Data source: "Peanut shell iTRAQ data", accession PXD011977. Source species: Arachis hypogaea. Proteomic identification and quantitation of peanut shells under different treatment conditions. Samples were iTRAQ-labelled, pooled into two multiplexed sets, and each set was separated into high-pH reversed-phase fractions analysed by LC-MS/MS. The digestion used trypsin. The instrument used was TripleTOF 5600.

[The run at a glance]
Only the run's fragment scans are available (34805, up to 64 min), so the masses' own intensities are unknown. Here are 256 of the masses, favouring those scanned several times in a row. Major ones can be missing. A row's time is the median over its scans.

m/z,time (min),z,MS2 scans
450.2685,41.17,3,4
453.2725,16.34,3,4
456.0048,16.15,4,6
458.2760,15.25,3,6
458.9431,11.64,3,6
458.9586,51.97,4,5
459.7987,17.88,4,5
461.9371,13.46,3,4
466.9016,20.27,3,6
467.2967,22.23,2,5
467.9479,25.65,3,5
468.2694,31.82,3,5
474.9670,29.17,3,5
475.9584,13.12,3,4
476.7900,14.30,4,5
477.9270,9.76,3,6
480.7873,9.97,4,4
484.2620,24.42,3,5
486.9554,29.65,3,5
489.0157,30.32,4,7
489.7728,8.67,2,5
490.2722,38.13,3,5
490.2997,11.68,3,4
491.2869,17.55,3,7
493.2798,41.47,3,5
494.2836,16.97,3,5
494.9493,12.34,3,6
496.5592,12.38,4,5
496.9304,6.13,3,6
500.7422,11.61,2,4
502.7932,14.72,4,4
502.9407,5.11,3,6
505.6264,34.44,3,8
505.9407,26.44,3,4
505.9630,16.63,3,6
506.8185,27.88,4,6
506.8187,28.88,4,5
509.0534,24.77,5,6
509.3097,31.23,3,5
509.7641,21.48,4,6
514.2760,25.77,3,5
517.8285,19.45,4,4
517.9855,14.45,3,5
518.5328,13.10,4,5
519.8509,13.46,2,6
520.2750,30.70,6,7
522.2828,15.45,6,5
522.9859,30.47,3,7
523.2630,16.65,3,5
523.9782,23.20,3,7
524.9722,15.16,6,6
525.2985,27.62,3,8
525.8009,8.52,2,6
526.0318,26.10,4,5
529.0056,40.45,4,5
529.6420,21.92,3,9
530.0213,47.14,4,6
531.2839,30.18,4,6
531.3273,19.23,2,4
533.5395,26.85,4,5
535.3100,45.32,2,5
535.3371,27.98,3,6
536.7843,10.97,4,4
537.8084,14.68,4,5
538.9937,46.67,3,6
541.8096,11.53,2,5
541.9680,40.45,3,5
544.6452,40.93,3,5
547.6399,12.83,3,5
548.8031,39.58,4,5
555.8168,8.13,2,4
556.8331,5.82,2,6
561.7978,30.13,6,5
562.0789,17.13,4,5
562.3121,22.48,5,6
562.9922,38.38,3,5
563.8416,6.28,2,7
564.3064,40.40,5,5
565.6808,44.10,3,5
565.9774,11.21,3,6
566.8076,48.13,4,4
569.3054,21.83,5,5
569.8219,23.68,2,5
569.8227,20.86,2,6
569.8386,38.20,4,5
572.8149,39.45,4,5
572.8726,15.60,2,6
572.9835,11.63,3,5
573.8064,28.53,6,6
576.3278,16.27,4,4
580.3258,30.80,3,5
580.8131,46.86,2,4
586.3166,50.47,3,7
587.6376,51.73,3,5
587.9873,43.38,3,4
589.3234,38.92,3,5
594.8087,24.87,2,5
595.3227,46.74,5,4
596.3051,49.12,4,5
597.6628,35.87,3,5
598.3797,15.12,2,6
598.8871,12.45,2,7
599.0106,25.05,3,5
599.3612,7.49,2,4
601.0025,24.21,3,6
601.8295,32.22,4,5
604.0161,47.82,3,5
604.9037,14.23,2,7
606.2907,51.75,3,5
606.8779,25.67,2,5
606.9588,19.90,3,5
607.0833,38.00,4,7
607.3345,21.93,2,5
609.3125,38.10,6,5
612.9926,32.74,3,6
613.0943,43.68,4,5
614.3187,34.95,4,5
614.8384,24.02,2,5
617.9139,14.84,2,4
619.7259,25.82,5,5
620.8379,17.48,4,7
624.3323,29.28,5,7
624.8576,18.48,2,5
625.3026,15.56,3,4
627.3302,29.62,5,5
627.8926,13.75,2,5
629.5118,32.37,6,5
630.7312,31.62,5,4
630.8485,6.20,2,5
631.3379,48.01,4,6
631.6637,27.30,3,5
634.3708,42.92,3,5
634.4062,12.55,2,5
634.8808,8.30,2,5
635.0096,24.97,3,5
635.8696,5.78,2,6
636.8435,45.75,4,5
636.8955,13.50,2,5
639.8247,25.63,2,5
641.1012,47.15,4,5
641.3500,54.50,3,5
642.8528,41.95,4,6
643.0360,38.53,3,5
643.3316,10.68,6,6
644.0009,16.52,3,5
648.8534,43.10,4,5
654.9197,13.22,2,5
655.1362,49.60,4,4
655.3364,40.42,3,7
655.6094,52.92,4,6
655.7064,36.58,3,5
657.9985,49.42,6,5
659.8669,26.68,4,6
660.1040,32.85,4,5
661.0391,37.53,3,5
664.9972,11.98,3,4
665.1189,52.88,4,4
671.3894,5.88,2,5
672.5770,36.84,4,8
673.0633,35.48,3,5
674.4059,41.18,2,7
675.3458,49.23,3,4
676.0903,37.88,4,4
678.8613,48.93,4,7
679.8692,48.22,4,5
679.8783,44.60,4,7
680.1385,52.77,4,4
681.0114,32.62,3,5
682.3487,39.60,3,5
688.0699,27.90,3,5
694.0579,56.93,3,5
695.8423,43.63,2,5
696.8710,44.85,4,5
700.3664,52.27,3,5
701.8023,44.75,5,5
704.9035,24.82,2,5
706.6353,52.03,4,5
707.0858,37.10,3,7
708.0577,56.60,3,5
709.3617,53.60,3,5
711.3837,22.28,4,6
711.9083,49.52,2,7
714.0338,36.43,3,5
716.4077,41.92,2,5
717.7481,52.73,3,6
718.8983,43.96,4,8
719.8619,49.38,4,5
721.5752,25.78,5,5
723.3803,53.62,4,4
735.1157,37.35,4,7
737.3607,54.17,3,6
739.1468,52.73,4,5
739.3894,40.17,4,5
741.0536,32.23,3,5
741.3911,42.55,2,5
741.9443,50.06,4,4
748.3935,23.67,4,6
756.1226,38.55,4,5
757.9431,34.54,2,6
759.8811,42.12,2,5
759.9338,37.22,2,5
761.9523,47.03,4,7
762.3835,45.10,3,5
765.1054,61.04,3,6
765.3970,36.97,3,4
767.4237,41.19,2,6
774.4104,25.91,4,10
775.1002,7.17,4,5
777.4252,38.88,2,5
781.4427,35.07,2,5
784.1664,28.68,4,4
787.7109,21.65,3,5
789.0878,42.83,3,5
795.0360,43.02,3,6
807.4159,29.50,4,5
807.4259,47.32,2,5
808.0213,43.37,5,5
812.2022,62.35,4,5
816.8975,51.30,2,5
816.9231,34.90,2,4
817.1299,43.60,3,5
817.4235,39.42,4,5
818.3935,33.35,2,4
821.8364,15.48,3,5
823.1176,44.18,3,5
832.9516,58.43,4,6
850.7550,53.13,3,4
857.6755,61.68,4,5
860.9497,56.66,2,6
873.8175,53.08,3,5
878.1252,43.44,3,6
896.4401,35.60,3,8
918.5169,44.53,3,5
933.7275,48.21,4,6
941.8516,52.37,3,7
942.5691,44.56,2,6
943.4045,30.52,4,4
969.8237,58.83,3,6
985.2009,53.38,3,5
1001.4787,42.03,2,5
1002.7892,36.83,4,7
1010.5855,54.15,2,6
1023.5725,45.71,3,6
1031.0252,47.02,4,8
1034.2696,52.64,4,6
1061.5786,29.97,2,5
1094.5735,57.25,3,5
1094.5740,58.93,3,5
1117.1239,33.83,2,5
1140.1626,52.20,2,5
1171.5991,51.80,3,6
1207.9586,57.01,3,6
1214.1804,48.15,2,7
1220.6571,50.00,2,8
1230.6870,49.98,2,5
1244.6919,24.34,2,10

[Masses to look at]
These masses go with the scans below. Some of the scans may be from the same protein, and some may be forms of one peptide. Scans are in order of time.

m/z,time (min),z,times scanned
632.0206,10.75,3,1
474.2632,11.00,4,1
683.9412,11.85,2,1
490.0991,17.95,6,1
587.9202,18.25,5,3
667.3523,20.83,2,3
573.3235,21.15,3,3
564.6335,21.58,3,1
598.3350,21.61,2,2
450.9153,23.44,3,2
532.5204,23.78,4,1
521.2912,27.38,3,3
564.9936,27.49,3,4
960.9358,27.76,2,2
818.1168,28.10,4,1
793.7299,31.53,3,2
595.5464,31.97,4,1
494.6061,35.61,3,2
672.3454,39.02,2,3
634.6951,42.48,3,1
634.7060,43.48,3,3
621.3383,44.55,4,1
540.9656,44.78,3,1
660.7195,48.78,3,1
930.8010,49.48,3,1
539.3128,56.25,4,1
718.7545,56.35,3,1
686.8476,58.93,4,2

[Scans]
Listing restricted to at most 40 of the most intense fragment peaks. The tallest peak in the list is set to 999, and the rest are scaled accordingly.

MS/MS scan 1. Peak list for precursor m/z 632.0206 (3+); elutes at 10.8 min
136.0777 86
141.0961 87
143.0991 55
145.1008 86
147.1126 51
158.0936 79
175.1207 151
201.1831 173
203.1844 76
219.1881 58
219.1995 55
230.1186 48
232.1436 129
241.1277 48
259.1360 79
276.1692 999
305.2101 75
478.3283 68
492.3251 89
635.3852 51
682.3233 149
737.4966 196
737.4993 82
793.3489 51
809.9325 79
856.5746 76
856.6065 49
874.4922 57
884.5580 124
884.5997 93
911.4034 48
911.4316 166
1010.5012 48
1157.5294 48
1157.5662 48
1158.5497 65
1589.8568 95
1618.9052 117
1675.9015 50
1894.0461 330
Best match: [+304.2054]-K[+304.2054]FVTQGAYDTR 99%
Protein: PPC domain-containing protein (Ahy_B04g073551, A0A444ZQT9)
Marked peaks:
136.0777,Y immonium
158.0936,y1-NH3
175.1207,y1
259.1360,y2-NH3
276.1692,y2
492.3251,b3^2
635.3852,b6^2
682.3233,y6
793.3489,y7-NH3
856.6065,a2
884.5997,b2
911.4316,y8
1010.5012,y9
1157.5662,y10
1618.9052,b9

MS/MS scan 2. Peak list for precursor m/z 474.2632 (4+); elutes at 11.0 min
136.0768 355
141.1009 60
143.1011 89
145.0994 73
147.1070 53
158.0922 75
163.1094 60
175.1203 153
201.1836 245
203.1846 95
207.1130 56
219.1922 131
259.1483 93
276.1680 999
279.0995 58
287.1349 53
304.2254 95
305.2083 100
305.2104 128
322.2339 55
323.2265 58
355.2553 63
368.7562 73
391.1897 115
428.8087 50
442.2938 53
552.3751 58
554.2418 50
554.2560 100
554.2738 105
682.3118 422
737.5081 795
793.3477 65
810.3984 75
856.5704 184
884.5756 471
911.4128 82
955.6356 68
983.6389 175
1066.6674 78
The same neutral mass as scan 1, in a different charge state and at about the same time. Shared peaks include scan 1's y1, y2, y6 and y8.
Best match: [+304.2054]-K[+304.2054]FVTQGAYDTR 99%
Protein: PPC domain-containing protein (Ahy_B04g073551, A0A444ZQT9)
Marked peaks:
136.0768,Y immonium
158.0922,y1-NH3
175.1203,y1
276.1680,y2
287.1349,TQG internal
305.2104,intact tag
391.1897,y3
554.2560,y4
682.3118,y6
737.5081,b1
793.3477,y7-NH3
856.5704,a2
884.5756,b2
911.4128,y8
955.6356,a3
983.6389,b3
1066.6674,b4-H2O

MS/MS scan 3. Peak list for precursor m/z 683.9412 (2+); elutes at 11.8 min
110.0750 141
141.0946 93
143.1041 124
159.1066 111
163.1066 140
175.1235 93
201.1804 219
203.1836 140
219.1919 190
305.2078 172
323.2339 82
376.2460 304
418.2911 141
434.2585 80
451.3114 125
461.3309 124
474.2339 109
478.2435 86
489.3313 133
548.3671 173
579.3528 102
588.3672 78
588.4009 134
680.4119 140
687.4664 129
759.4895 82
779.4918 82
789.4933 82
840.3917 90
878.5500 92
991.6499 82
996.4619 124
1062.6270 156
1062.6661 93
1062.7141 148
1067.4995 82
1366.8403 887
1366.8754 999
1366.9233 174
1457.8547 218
Best match: [+304.2054]-AIVVTGAK[+304.2054] 99%
Protein: Uncharacterized protein (Ahy_B01g055664, A0A445AWT5)
Marked peaks:
376.2460,b1
451.3114,y1
461.3309,a2
489.3313,b2
588.4009,b3
680.4119,y4
687.4664,b4
779.4918,y5
878.5500,y6
991.6499,y7
1366.8754,p

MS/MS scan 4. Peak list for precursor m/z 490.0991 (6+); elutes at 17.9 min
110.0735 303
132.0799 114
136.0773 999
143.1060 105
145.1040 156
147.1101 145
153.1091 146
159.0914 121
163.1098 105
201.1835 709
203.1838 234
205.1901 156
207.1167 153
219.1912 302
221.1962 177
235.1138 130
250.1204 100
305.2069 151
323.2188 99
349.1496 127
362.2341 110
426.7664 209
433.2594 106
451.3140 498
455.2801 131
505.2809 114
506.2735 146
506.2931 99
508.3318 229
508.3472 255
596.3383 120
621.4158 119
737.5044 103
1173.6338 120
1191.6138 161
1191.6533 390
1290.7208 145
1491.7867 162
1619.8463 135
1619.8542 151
Best match: [+304.2054]-K[+304.2054]DHSDVSNQLYANYAIGK[+304.2054] 99%
Protein: PPC domain-containing protein (Ahy_B04g073551, A0A444ZQT9)
Marked peaks:
110.0735,H immonium
136.0773,Y immonium
349.1496,YAN internal
426.7664,b2^2
451.3140,y1
508.3472,y2
596.3383,b5^2
621.4158,y3
737.5044,b1
1173.6338,b5-H2O
1191.6533,b5
1290.7208,b6
1491.7867,b8
1619.8542,b9

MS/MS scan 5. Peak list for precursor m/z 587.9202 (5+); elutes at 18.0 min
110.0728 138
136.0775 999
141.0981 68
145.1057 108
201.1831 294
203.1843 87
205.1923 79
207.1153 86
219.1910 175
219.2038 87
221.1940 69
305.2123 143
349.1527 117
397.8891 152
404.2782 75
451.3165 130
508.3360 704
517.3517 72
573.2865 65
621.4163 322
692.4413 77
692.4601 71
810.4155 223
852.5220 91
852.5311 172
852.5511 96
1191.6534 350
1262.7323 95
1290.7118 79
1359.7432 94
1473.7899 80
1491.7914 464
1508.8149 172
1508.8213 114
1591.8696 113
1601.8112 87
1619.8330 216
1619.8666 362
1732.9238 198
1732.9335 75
The same neutral mass as scan 4, at another charge and at about the same time. Shared peaks include scan 4's b5, b6, b8, b9, y1, y2 and y3.
Best match: [+304.2054]-K[+304.2054]DHSDVSNQLYANYAIGK[+304.2054] 99%
Protein: PPC domain-containing protein (Ahy_B04g073551, A0A444ZQT9)
Marked peaks:
110.0728,H immonium
136.0775,Y immonium
305.2123,intact tag
397.8891,b5^3
451.3165,y1
508.3360,y2
621.4163,y3
692.4601,y4
852.5311,b2
1191.6534,b5
1262.7323,a6
1290.7118,b6
1359.7432,b7-H2O
1473.7899,b8-H2O
1491.7914,b8
1619.8666,b9
1732.9335,b10

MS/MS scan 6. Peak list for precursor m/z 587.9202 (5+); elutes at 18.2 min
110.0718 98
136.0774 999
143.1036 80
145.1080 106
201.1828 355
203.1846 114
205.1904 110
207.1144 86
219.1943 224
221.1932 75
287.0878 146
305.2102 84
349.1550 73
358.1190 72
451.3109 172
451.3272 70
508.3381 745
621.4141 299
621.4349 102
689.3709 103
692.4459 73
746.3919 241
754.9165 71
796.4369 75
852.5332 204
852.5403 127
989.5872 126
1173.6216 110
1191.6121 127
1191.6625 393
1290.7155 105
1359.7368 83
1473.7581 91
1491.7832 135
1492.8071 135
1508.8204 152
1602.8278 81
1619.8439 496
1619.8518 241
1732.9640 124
The same precursor as scan 5 and at about the same time. The peaks in common include that scan's b6, b8, b9, b10, y1, y2, y3 and y4.
Best match: [+304.2054]-K[+304.2054]DHSDVSNQLYANYAIGK[+304.2054] 99%
Protein: PPC domain-containing protein (Ahy_B04g073551, A0A444ZQT9)
Marked peaks:
110.0718,H immonium
136.0774,Y immonium
305.2102,intact tag
451.3109,y1
508.3381,y2
621.4141,y3
689.3709,b7^2
692.4459,y4
746.3919,b8^2
852.5403,b2
989.5872,b3
1173.6216,b5-H2O
1191.6625,b5
1290.7155,b6
1359.7368,b7-H2O
1473.7581,b8-H2O
1491.7832,b8
1602.8278,b9-NH3
1619.8518,b9
1732.9640,b10

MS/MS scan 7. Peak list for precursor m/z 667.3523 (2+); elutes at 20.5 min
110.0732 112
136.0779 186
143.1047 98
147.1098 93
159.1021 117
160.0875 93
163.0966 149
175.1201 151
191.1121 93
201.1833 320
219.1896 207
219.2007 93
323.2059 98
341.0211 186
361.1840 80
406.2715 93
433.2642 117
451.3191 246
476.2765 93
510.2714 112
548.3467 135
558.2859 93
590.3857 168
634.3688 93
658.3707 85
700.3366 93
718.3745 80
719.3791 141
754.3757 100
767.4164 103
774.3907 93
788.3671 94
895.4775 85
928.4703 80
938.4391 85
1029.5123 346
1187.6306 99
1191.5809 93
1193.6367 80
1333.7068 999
Best match: [+304.2054]-TLDQFYSR 35%
Protein: PPC domain-containing protein (Ahy_B04g073551, A0A444ZQT9), if the peptide is right
Marked peaks:
136.0779,Y immonium
175.1201,y1
634.3688,b3
700.3366,y5
928.4703,y7
1333.7068,p

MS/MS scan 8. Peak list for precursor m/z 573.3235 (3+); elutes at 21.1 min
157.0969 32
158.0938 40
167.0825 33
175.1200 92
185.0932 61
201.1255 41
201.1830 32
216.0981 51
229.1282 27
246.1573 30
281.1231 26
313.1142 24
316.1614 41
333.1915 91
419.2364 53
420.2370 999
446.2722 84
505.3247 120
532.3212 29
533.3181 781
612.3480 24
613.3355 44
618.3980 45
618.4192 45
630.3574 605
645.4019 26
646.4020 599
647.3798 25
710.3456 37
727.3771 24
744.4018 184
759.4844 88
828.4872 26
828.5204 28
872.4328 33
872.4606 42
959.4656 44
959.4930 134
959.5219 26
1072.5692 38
Best match: [+304.2054]-DIIISQNPSISAR 99%
Protein: Alpha/beta hydrolase fold-3 domain-containing protein (Ahy_A05g025002, A0A445D803)
Marked peaks:
157.0969,PS-CO internal
158.0938,y1-NH3
167.0825,PS-H2O internal
175.1200,y1
185.0932,PS internal
201.1255,IS internal
216.0981,SQ internal
229.1282,y2-NH3
246.1573,y2
316.1614,y3-NH3
333.1915,y3
420.2370,b1
446.2722,y4
505.3247,a2
533.3181,b2
612.3480,y6-H2O
613.3355,y6-NH3
618.4192,a3
630.3574,y6
646.4020,b3
727.3771,y7-NH3
744.4018,y7
759.4844,b4
828.5204,b5-H2O
872.4606,y8
959.4930,y9
1072.5692,y10

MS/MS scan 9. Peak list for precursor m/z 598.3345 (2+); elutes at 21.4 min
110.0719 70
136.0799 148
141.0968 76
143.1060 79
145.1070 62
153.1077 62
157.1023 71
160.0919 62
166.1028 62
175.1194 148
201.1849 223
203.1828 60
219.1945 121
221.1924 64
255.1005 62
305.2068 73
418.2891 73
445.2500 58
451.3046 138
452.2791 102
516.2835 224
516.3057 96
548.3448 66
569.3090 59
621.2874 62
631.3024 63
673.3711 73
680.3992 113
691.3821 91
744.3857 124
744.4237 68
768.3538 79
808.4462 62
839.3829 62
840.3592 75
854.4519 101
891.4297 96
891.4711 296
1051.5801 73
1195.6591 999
Best match: [+304.2054]-FLDAGVNR 98%
Protein: Uncharacterized protein (Ahy_B01g055664, A0A445AWT5)
Marked peaks:
175.1194,y1
445.2500,y4
452.2791,b1
516.2835,y5
680.3992,b3
744.3857,y7
808.4462,b5

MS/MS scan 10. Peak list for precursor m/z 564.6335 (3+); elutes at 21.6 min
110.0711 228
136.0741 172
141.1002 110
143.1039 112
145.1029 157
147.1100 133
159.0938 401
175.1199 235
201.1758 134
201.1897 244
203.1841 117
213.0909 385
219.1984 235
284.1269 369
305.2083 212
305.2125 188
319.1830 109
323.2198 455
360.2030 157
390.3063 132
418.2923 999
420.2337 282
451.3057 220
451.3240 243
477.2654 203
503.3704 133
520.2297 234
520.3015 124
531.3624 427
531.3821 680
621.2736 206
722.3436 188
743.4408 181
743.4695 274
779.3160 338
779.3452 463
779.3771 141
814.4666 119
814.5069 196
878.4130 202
Best match: [+304.2054]-LLPDAVGTTC[+57.0215]GQR 99%
Protein: Sucrose synthase (Ahy_B04g068888, A0A444ZAX5)
Marked peaks:
175.1199,y1
284.1269,PDA internal
305.2125,intact tag
360.2030,y3
390.3063,a1
418.2923,b1
520.2297,y4
531.3821,b2
621.2736,y5
743.4695,b4
779.3452,y7
814.5069,b5
878.4130,y8

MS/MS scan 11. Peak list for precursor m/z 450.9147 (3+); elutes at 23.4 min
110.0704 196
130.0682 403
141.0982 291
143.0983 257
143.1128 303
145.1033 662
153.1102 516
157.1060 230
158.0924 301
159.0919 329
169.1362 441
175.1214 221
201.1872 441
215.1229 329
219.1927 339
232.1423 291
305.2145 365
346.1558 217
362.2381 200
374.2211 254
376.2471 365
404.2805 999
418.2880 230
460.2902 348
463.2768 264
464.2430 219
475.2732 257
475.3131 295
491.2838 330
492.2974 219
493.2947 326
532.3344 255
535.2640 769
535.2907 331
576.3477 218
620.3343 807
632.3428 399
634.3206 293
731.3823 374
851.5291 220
Best match: [+304.2054]-WEPVATMGR 70%
Protein: Rubisco accumulation factor 1 C-terminal domain-containing protein (Ahy_B02g061305, A0A445AKK3), if the peptide is right
Marked peaks:
158.0924,y1-NH3
159.0919,W immonium
175.1214,y1
232.1423,y2
305.2145,intact tag
346.1558,y3-NH3
491.2838,b1
535.2640,y5
620.3343,b2
731.3823,y7

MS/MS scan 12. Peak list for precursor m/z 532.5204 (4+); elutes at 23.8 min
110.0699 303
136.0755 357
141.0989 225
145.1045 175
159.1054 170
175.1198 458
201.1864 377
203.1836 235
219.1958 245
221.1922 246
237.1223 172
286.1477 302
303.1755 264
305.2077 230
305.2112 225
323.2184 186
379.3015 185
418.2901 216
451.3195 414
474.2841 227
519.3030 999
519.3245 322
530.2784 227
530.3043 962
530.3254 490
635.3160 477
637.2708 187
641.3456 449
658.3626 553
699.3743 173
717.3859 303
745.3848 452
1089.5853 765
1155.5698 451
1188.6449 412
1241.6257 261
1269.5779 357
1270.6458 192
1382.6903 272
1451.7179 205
Best match: [+304.2054]-VDPTHWDNISQGGLQR 99%
Protein: Sucrose synthase (Ahy_B04g068888, A0A444ZAX5)
Marked peaks:
110.0699,H immonium
175.1198,y1
286.1477,y2-NH3
303.1755,y2
305.2112,intact tag
519.3030,b2
530.3043,y5
635.3160,b8^2
637.2708,PTHWD internal
641.3456,y6-NH3
658.3626,y6
745.3848,y7
1155.5698,b7
1382.6903,b9
1451.7179,b10-H2O

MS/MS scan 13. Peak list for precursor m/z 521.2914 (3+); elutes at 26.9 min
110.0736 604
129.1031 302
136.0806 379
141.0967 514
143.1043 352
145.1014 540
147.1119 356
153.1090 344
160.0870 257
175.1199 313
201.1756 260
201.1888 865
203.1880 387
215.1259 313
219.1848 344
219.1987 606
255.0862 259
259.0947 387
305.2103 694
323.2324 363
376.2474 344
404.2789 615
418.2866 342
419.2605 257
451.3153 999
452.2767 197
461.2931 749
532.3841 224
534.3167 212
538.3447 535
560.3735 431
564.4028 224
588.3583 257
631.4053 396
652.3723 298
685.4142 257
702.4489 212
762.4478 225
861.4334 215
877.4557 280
Best match: [+304.2054]-VGVAMDFSK[+304.2054] 99%
Protein: UspA domain-containing protein (Ahy_A04g019444, A0A445DFY6)
Marked peaks:
305.2103,intact tag
404.2789,b1
451.3153,y1
538.3447,y2
560.3735,b3
631.4053,b4
685.4142,y3
762.4478,b5

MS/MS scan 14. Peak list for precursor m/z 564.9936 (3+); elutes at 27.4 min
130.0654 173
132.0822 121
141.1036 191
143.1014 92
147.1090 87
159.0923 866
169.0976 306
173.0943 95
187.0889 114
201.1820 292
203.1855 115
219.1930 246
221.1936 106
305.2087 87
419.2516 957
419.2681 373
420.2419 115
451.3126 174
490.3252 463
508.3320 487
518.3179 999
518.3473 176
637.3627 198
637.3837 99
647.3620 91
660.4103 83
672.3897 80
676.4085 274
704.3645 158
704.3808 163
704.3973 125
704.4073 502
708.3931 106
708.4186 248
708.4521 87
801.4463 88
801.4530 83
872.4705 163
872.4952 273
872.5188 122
Best match: [+304.2054]-NVWPAIAEGK[+304.2054] 99%
Protein: Enoyl reductase (ER) domain-containing protein (Ahy_A10g051034, A0A445BBA7)
Marked peaks:
159.0923,W immonium
169.0976,PA internal
305.2087,intact tag
419.2516,b1
451.3126,y1
490.3252,a2
508.3320,y2
518.3179,b2
637.3837,y3
676.4085,a3
704.4073,b3
708.4186,y4
801.4530,b4
872.4952,b5

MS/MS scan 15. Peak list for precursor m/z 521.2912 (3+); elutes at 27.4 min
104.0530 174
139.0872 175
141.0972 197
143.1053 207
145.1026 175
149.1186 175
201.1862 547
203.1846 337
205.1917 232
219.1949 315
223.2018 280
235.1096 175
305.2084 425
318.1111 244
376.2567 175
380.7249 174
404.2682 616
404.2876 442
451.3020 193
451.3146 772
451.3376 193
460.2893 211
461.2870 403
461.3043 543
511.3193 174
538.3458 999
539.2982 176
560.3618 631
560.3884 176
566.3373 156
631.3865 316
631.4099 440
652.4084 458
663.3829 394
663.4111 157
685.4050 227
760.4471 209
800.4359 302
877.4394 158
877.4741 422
The same precursor as scan 13. The peaks in common include that scan's b1, b3, b4, y1, y2 and y3.
Best match: [+304.2054]-VGVAMDFSK[+304.2054] 99%
Protein: UspA domain-containing protein (Ahy_A04g019444, A0A445DFY6)
Marked peaks:
104.0530,M immonium
305.2084,intact tag
318.1111,AMD internal
404.2876,b1
451.3146,y1
461.3043,b2
538.3458,y2
560.3618,b3
631.4099,b4
685.4050,y3
800.4359,y4
877.4741,b6

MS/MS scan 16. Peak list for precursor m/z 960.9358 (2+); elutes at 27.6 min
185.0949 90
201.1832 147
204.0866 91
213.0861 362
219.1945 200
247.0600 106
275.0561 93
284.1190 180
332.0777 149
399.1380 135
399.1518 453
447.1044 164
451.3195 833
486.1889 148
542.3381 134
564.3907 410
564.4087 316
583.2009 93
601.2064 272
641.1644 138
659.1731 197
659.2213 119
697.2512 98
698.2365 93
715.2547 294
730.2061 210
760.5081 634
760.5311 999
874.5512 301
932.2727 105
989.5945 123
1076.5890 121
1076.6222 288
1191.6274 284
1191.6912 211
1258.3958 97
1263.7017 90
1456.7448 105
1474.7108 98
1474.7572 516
Best match: no confident match

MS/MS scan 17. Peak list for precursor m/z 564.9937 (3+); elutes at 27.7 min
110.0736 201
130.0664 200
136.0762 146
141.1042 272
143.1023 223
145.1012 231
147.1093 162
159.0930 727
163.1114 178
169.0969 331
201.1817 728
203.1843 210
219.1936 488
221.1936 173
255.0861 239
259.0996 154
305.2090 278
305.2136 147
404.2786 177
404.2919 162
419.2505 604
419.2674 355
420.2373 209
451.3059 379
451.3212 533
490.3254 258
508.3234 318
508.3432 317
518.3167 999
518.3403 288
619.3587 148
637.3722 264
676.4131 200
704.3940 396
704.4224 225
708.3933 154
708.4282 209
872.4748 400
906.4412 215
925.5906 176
The same precursor as scan 14 and at about the same time. Recurring here: scan 14's b1, b2, b3, b5, y1, y2 and y3.
Best match: [+304.2054]-NVWPAIAEGK[+304.2054] 99%
Protein: Enoyl reductase (ER) domain-containing protein (Ahy_A10g051034, A0A445BBA7)
Marked peaks:
159.0930,W immonium
305.2090,intact tag
419.2505,b1
451.3212,y1
490.3254,a2
508.3432,y2
518.3167,b2
619.3587,y3-H2O
637.3722,y3
676.4131,a3
704.3940,b3
872.4748,b5

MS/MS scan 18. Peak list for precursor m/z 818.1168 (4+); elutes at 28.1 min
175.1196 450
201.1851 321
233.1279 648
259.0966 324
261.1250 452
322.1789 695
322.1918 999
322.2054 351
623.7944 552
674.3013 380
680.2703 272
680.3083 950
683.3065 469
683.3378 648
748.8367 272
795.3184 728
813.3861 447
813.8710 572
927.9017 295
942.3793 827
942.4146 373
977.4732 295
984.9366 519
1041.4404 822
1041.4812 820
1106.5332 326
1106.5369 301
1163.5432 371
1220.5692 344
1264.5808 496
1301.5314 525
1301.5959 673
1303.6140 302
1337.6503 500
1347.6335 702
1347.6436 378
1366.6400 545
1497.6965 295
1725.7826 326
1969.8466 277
Best match: [+304.2054]-EREEEEGTTMETQNPYVFDNEDFR 99%
Protein: Cupin type-1 domain-containing protein (Ahy_B06g079954, A0A444YGS2)
Marked peaks:
175.1196,y1
322.1918,y2
623.7944,b8-H2O^2
680.3083,y5
683.3378,b9^2
748.8367,b10^2
795.3184,y6
813.8710,p-NH3^4
927.9017,b13^2
942.3793,y7
977.4732,b5
984.9366,b14^2
1041.4812,y8
1106.5332,b6
1163.5432,b7
1264.5808,b8
1301.5959,y10
1347.6335,b9-H2O

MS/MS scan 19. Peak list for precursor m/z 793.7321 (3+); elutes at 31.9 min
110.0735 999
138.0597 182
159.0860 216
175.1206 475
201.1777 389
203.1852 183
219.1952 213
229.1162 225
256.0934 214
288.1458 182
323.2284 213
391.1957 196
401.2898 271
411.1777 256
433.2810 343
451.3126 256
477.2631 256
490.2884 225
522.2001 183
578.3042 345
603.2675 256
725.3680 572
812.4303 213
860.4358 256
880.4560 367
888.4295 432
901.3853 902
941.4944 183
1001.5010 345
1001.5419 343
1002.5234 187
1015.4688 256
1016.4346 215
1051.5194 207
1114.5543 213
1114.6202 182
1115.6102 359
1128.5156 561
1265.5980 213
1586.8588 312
Best match: [+304.2054]-GDTFYIIHINPNSPDESR 99%
Protein: UspA domain-containing protein (Ahy_A04g019444, A0A445DFY6)
Marked peaks:
110.0735,H immonium
175.1206,y1
391.1957,y3
477.2631,b2
578.3042,b3
603.2675,y5
725.3680,b4
880.4560,b13-NH3^2
888.4295,b5
901.3853,y8
1001.5419,b6
1114.6202,b7
1128.5156,y10
1265.5980,y11

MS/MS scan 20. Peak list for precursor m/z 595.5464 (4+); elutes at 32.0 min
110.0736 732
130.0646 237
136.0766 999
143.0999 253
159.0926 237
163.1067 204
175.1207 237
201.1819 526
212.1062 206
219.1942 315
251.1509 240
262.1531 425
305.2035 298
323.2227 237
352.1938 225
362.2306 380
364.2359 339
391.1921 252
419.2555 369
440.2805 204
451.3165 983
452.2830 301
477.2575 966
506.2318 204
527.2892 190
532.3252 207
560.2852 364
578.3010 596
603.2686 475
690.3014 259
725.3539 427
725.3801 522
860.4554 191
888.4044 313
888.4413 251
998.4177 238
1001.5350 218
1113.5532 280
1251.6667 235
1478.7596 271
The same neutral mass as scan 19, in a different charge state and at about the same time. The peaks in common include scan 19's b2, b3, b4, b5, b6, y1, y3 and y5.
Best match: [+304.2054]-GDTFYIIHINPNSPDESR 99%
Protein: UspA domain-containing protein (Ahy_A04g019444, A0A445DFY6)
Marked peaks:
110.0736,H immonium
136.0766,Y immonium
175.1207,y1
251.1509,IH internal
262.1531,y2
362.2306,b1
364.2359,IIH internal
391.1921,y3
477.2575,b2
578.3010,b3
603.2686,y5
690.3014,y6
725.3801,b4
888.4413,b5
998.4177,y9-NH3
1001.5350,b6
1251.6667,b8

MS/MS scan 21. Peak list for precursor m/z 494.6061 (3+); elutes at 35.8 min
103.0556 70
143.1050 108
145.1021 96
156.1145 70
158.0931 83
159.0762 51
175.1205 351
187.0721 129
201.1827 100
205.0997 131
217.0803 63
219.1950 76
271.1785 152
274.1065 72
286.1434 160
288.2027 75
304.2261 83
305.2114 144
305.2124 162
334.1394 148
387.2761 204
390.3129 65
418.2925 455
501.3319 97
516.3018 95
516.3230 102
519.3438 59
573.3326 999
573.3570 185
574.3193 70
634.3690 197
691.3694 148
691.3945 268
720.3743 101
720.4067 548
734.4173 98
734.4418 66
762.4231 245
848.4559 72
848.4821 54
Best match: [+304.2054]-LTDGAFGEVLR 99%
Protein: Sucrose synthase (Ahy_B04g068888, A0A444ZAX5)
Marked peaks:
158.0931,y1-NH3
159.0762,GE-CO internal
175.1205,y1
187.0721,GE internal
217.0803,TD internal
271.1785,y2-NH3
288.2027,y2
305.2124,intact tag
334.1394,FGE internal
387.2761,y3
418.2925,b1
501.3319,b2-H2O
516.3230,y4
519.3438,b2
573.3326,y5
634.3690,b3
691.3945,b4
720.4067,y6
762.4231,b5
848.4559,y8

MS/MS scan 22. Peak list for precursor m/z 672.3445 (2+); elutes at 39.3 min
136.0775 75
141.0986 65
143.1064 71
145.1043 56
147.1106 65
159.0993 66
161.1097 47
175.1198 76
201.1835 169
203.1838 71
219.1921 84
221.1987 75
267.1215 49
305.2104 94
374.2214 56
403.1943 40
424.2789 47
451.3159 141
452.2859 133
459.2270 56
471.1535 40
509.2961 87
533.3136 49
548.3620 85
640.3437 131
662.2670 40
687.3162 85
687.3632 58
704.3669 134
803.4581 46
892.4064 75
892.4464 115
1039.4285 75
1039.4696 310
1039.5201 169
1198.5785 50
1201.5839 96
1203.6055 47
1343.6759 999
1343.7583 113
Best match: [+304.2054]-FGMPMGPFR 40%
Protein: Uncharacterized protein (Ahy_B01g055664, A0A445AWT5), if the peptide is right
Marked peaks:
175.1198,y1
424.2789,a1
452.2859,b1
459.2270,y4-NH3
509.2961,b2
640.3437,b3
687.3162,y6-NH3
704.3669,y6
892.4064,y8

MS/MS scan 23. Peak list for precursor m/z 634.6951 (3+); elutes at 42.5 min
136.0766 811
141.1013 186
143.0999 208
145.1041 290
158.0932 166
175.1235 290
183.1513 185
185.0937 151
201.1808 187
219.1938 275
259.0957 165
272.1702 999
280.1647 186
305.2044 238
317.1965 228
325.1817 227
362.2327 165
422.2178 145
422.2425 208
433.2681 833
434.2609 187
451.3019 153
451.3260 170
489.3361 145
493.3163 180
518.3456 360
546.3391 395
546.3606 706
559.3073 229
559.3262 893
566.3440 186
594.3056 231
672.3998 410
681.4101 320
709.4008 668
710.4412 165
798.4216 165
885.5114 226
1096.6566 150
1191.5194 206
Best match: [+304.2054]-QIYPPINVLPSLSR as its M+1 isotope 35%; [+304.2054]-QIYPPIN[+0.9840]VLPSLSR 5%
Either deamidation, or the instrument picked a heavier isotope.
Protein: PPC domain-containing protein (Ahy_B04g073551, A0A444ZQT9), if the peptide is right
Marked peaks for the leading candidate:
136.0766,Y immonium
158.0932,y1-NH3
280.1647,y5^2
422.2425,PPIN internal
433.2681,b1
434.2609,y8-H2O^2
546.3606,b2
559.3262,y5
672.3998,y6
681.4101,a3
885.5114,y8

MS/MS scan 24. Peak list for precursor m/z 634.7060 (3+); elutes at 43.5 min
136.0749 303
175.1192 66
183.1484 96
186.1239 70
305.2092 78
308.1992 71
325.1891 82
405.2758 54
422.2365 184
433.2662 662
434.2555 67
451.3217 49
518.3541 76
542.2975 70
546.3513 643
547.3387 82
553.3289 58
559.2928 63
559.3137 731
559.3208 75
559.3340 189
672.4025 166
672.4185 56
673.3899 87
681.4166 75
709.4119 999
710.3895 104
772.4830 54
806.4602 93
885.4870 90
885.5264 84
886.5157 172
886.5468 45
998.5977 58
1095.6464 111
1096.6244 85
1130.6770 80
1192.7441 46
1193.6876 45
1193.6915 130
Best match: [+304.2054]-QIYPPINVLPSLSR as its M+1 isotope 90%
Protein: PPC domain-containing protein (Ahy_B04g073551, A0A444ZQT9)
Marked peaks:
136.0749,Y immonium
175.1192,y1
305.2092,intact tag
405.2758,a1
422.2365,PPIN internal
433.2662,b1
434.2555,y8-H2O^2
518.3541,a2
542.2975,y5-NH3
546.3513,b2
559.3208,y5
672.4025,y6
681.4166,a3
709.4119,b3
806.4602,b4
885.5264,y8
998.5977,y9
1095.6464,y10

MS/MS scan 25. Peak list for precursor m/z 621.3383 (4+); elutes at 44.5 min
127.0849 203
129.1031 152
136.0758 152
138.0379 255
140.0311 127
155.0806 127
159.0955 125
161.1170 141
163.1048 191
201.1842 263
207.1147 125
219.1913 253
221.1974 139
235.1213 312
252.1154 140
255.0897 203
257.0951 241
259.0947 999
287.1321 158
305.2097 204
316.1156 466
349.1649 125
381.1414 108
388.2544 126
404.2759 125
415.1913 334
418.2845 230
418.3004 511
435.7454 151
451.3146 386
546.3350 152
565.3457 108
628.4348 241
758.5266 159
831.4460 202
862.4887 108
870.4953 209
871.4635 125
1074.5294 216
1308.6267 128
Best match: [+304.2054]-IPLFSAAGLPHNEIAAQIC[+57.0215]R 90%
Protein: PPC domain-containing protein (Ahy_B04g073551, A0A444ZQT9)
Marked peaks:
305.2097,intact tag
418.3004,b1
628.4348,b3
831.4460,y7
1074.5294,y9
1308.6267,y11

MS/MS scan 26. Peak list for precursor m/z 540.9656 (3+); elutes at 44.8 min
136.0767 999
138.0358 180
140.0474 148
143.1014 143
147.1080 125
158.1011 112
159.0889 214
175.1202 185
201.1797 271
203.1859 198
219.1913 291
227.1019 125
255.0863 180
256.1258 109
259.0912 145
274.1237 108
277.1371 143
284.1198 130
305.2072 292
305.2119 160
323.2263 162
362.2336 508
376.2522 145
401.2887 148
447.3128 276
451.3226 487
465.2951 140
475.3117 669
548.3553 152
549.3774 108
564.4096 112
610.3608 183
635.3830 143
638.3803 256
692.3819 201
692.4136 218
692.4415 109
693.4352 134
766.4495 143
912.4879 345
Best match: [+304.2054]-GLYAGYGSFLLR 99%
Protein: S-adenosylmethionine carrier 1 (Ahy_B03g063535, A0A444ZXY0)
Marked peaks:
136.0767,Y immonium
175.1202,y1
305.2119,intact tag
362.2336,b1
401.2887,y3
475.3117,b2
548.3553,y4
635.3830,y5
638.3803,b3
692.4136,y6
766.4495,b5
912.4879,y8

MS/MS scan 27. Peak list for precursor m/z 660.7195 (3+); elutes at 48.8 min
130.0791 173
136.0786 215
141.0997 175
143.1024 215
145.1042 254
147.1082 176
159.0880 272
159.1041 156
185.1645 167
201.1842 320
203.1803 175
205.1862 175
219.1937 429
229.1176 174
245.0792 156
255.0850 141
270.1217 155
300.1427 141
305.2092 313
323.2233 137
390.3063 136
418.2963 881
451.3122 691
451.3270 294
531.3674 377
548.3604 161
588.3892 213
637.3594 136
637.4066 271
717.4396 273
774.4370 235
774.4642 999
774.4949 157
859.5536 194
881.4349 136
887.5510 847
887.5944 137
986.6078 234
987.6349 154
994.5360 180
Best match: [+304.2054]-IIGEGLVIDEWK[+304.2054] 99%
Protein: MSP domain-containing protein (Ahy_A02g005812, A0A445E840)
Marked peaks:
159.0880,W immonium
229.1176,ID internal
305.2092,intact tag
390.3063,a1
418.2963,b1
451.3122,y1
588.3892,b3
637.4066,y2
717.4396,b4
774.4642,b5
859.5536,a6
887.5510,b6
986.6078,b7
994.5360,y5

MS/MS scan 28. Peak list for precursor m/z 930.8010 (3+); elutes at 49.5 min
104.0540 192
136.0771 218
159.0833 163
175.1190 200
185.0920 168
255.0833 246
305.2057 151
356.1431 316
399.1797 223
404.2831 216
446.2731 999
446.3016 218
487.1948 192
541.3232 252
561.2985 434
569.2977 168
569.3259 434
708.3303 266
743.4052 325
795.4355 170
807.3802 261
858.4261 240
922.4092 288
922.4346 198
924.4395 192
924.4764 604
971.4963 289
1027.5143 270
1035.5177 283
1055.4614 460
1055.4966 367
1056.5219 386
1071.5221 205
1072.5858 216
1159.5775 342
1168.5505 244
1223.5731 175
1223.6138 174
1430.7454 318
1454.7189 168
Best match: [+304.2054]-TYPEEMIQTGISTIDVM[+15.9949]N[+0.9840]SIAR 98%
Protein: PPC domain-containing protein (Ahy_B04g073551, A0A444ZQT9)
Marked peaks:
104.0540,M immonium
136.0771,Y immonium
175.1190,y1
446.2731,y4
541.3232,a2
561.2985,y5
569.3259,b2
708.3303,y6
743.4052,y7-CH4SO
922.4346,y8
924.4764,b5
1027.5143,a6
1035.5177,y9
1055.4966,b6
1223.6138,y11
1430.7454,y14-CH4SO
1454.7189,b10

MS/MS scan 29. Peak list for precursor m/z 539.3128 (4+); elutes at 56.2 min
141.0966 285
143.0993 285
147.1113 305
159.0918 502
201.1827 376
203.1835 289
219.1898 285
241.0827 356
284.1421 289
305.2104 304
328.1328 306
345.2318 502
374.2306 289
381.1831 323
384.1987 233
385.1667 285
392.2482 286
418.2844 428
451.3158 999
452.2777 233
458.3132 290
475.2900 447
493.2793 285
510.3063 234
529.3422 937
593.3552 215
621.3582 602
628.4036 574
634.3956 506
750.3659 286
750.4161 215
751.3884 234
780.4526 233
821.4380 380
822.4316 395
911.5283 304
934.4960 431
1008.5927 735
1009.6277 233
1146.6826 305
Best match: [+304.2054]-STQEAIVLPPWVALAVR 99%
Protein: Sucrose synthase (Ahy_B04g068888, A0A444ZAX5)
Marked peaks:
159.0918,W immonium
345.2318,y3
392.2482,b1
458.3132,y4
475.2900,b2-H2O
529.3422,y5
593.3552,a3
621.3582,b3
628.4036,y6
821.4380,b5
911.5283,y8
1008.5927,y9
1146.6826,b8

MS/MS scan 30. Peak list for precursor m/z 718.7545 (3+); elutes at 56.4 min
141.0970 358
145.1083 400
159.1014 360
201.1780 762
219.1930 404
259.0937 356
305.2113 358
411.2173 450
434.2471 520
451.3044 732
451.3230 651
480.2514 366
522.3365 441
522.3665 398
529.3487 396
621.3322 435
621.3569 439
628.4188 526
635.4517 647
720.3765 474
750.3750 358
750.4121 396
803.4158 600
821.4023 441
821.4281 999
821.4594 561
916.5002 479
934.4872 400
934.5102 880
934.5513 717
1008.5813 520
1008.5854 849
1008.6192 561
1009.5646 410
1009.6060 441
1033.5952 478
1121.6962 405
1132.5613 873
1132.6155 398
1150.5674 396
The same neutral mass as scan 29, in a different charge state and at about the same time. The peaks in common include scan 29's b3, b5, y5, y6 and y9.
Best match: [+304.2054]-STQEAIVLPPWVALAVR 90%
Protein: Sucrose synthase (Ahy_B04g068888, A0A444ZAX5)
Marked peaks:
529.3487,y5
621.3569,b3
628.4188,y6
750.4121,b4
803.4158,b5-H2O
821.4281,b5
916.5002,b6-H2O
934.5102,b6
1008.5854,y9
1033.5952,b7
1121.6962,y10

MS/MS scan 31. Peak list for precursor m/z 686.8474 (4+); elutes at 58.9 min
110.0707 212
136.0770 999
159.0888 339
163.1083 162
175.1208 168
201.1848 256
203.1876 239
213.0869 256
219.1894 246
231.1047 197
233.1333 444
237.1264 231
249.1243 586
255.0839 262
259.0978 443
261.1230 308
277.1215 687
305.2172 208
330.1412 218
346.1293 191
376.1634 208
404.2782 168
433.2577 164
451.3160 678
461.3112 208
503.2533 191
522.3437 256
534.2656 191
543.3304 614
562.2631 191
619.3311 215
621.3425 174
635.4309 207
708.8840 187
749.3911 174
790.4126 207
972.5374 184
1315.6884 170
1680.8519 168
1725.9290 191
Best match: FEVWPYLETYTEDVAHELAK[+304.2054] 90%
Protein: Sucrose synthase (Ahy_B04g068888, A0A444ZAX5)
Marked peaks:
110.0707,H immonium
136.0770,Y immonium
159.0888,W immonium
249.1243,a2
277.1215,b2
451.3160,y1
522.3437,y2
534.2656,a4
562.2631,b4
635.4309,y3
708.8840,y10^2
790.4126,y11^2
1315.6884,y9
1680.8519,y12

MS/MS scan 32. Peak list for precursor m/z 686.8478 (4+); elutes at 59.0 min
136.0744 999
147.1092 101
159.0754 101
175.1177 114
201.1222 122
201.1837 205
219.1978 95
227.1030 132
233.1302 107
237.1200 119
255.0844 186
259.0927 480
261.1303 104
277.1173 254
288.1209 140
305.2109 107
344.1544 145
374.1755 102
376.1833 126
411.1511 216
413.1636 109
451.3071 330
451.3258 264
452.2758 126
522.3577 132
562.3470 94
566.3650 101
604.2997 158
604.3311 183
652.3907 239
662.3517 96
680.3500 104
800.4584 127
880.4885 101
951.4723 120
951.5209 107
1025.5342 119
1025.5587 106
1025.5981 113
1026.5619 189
Best match: FEVWPYLETYTEDVAHELAK[+304.2054] 55%
Protein: Sucrose synthase (Ahy_B04g068888, A0A444ZAX5), if the peptide is right
Marked peaks:
136.0744,Y immonium
277.1173,b2
305.2109,intact tag
376.1833,b3
451.3258,y1
522.3577,y2
604.2997,PYLET internal

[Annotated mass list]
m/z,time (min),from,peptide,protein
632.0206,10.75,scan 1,[+304.2054]-K[+304.2054]FVTQGAYDTR,PPC domain-containing protein (A0A444ZQT9)
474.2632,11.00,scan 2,[+304.2054]-K[+304.2054]FVTQGAYDTR,PPC domain-containing protein (A0A444ZQT9)
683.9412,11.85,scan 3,[+304.2054]-AIVVTGAK[+304.2054],Uncharacterized protein (A0A445AWT5)
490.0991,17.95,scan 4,[+304.2054]-K[+304.2054]DHSDVSNQLYANYAIGK[+304.2054],PPC domain-containing protein (A0A444ZQT9)
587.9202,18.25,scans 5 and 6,[+304.2054]-K[+304.2054]DHSDVSNQLYANYAIGK[+304.2054],PPC domain-containing protein (A0A444ZQT9)
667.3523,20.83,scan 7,[+304.2054]-TLDQFYSR (only a guess),"PPC domain-containing protein (A0A444ZQT9), if the peptide is right"
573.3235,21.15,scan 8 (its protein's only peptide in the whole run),[+304.2054]-DIIISQNPSISAR,Alpha/beta hydrolase fold-3 domain-containing protein (A0A445D803) (rests on one peptide)
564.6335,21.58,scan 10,[+304.2054]-LLPDAVGTTC[+57.0215]GQR,Sucrose synthase (A0A444ZAX5)
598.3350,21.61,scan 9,[+304.2054]-FLDAGVNR,Uncharacterized protein (A0A445AWT5)
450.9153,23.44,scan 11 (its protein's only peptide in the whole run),[+304.2054]-WEPVATMGR (uncertain),"Rubisco accumulation factor 1 C-terminal domain-containing protein (A0A445AKK3), if the peptide is right (rests on one peptide)"
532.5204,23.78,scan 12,[+304.2054]-VDPTHWDNISQGGLQR,Sucrose synthase (A0A444ZAX5)
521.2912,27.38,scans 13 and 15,[+304.2054]-VGVAMDFSK[+304.2054],UspA domain-containing protein (A0A445DFY6)
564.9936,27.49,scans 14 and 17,[+304.2054]-NVWPAIAEGK[+304.2054],Enoyl reductase (ER) domain-containing protein (A0A445BBA7)
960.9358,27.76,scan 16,not assigned,-
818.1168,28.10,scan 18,[+304.2054]-EREEEEGTTMETQNPYVFDNEDFR,Cupin type-1 domain-containing protein (A0A444YGS2)
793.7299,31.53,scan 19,[+304.2054]-GDTFYIIHINPNSPDESR,UspA domain-containing protein (A0A445DFY6)
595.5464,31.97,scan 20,[+304.2054]-GDTFYIIHINPNSPDESR,UspA domain-containing protein (A0A445DFY6)
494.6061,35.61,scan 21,[+304.2054]-LTDGAFGEVLR,Sucrose synthase (A0A444ZAX5)
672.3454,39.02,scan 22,[+304.2054]-FGMPMGPFR (only a guess),"Uncharacterized protein (A0A445AWT5), if the peptide is right"
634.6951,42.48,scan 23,[+304.2054]-QIYPPINVLPSLSR as its M+1 isotope (only a guess),"PPC domain-containing protein (A0A444ZQT9), if the peptide is right"
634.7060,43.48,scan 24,[+304.2054]-QIYPPINVLPSLSR as its M+1 isotope,PPC domain-containing protein (A0A444ZQT9)
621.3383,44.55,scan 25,[+304.2054]-IPLFSAAGLPHNEIAAQIC[+57.0215]R,PPC domain-containing protein (A0A444ZQT9)
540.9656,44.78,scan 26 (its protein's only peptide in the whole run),[+304.2054]-GLYAGYGSFLLR,S-adenosylmethionine carrier 1 (A0A444ZXY0) (rests on one peptide)
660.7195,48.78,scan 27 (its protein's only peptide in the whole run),[+304.2054]-IIGEGLVIDEWK[+304.2054],MSP domain-containing protein (A0A445E840) (rests on one peptide)
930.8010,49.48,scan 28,[+304.2054]-TYPEEMIQTGISTIDVM[+15.9949]N[+0.9840]SIAR,PPC domain-containing protein (A0A444ZQT9)
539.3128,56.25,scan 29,[+304.2054]-STQEAIVLPPWVALAVR,Sucrose synthase (A0A444ZAX5)
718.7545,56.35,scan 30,[+304.2054]-STQEAIVLPPWVALAVR,Sucrose synthase (A0A444ZAX5)
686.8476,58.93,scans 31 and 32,FEVWPYLETYTEDVAHELAK[+304.2054],Sucrose synthase (A0A444ZAX5)

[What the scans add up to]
- Scans 1, 2, 4, 5, 6, 24, 25 and 28: 5 peptides of PPC domain-containing protein (Ahy_B04g073551, A0A444ZQT9). These scans cover residues 149-170, 174-193, 396-409, 422-439 and 470-480 of its 833 residues. Scans 7 and 23 may belong here too.
- Scans 3 and 9: 2 peptides of Uncharacterized protein (Ahy_B01g055664, A0A445AWT5). These scans cover residues 51-58 and 343-350 of its 721 residues. Scan 22 may belong here too.
- Scans 10, 12, 21, 29, 30 and 31: 5 peptides of Sucrose synthase (Ahy_B04g068888, A0A444ZAX5). These scans cover residues 62-89, 338-350, 381-400 and 731-746 of its 806 residues. Scan 32 may belong here too.
- Scans 13, 15, 19 and 20: 2 peptides of UspA domain-containing protein (Ahy_A04g019444, A0A445DFY6). These scans cover residues 7-15 and 32-49 of its 163 residues.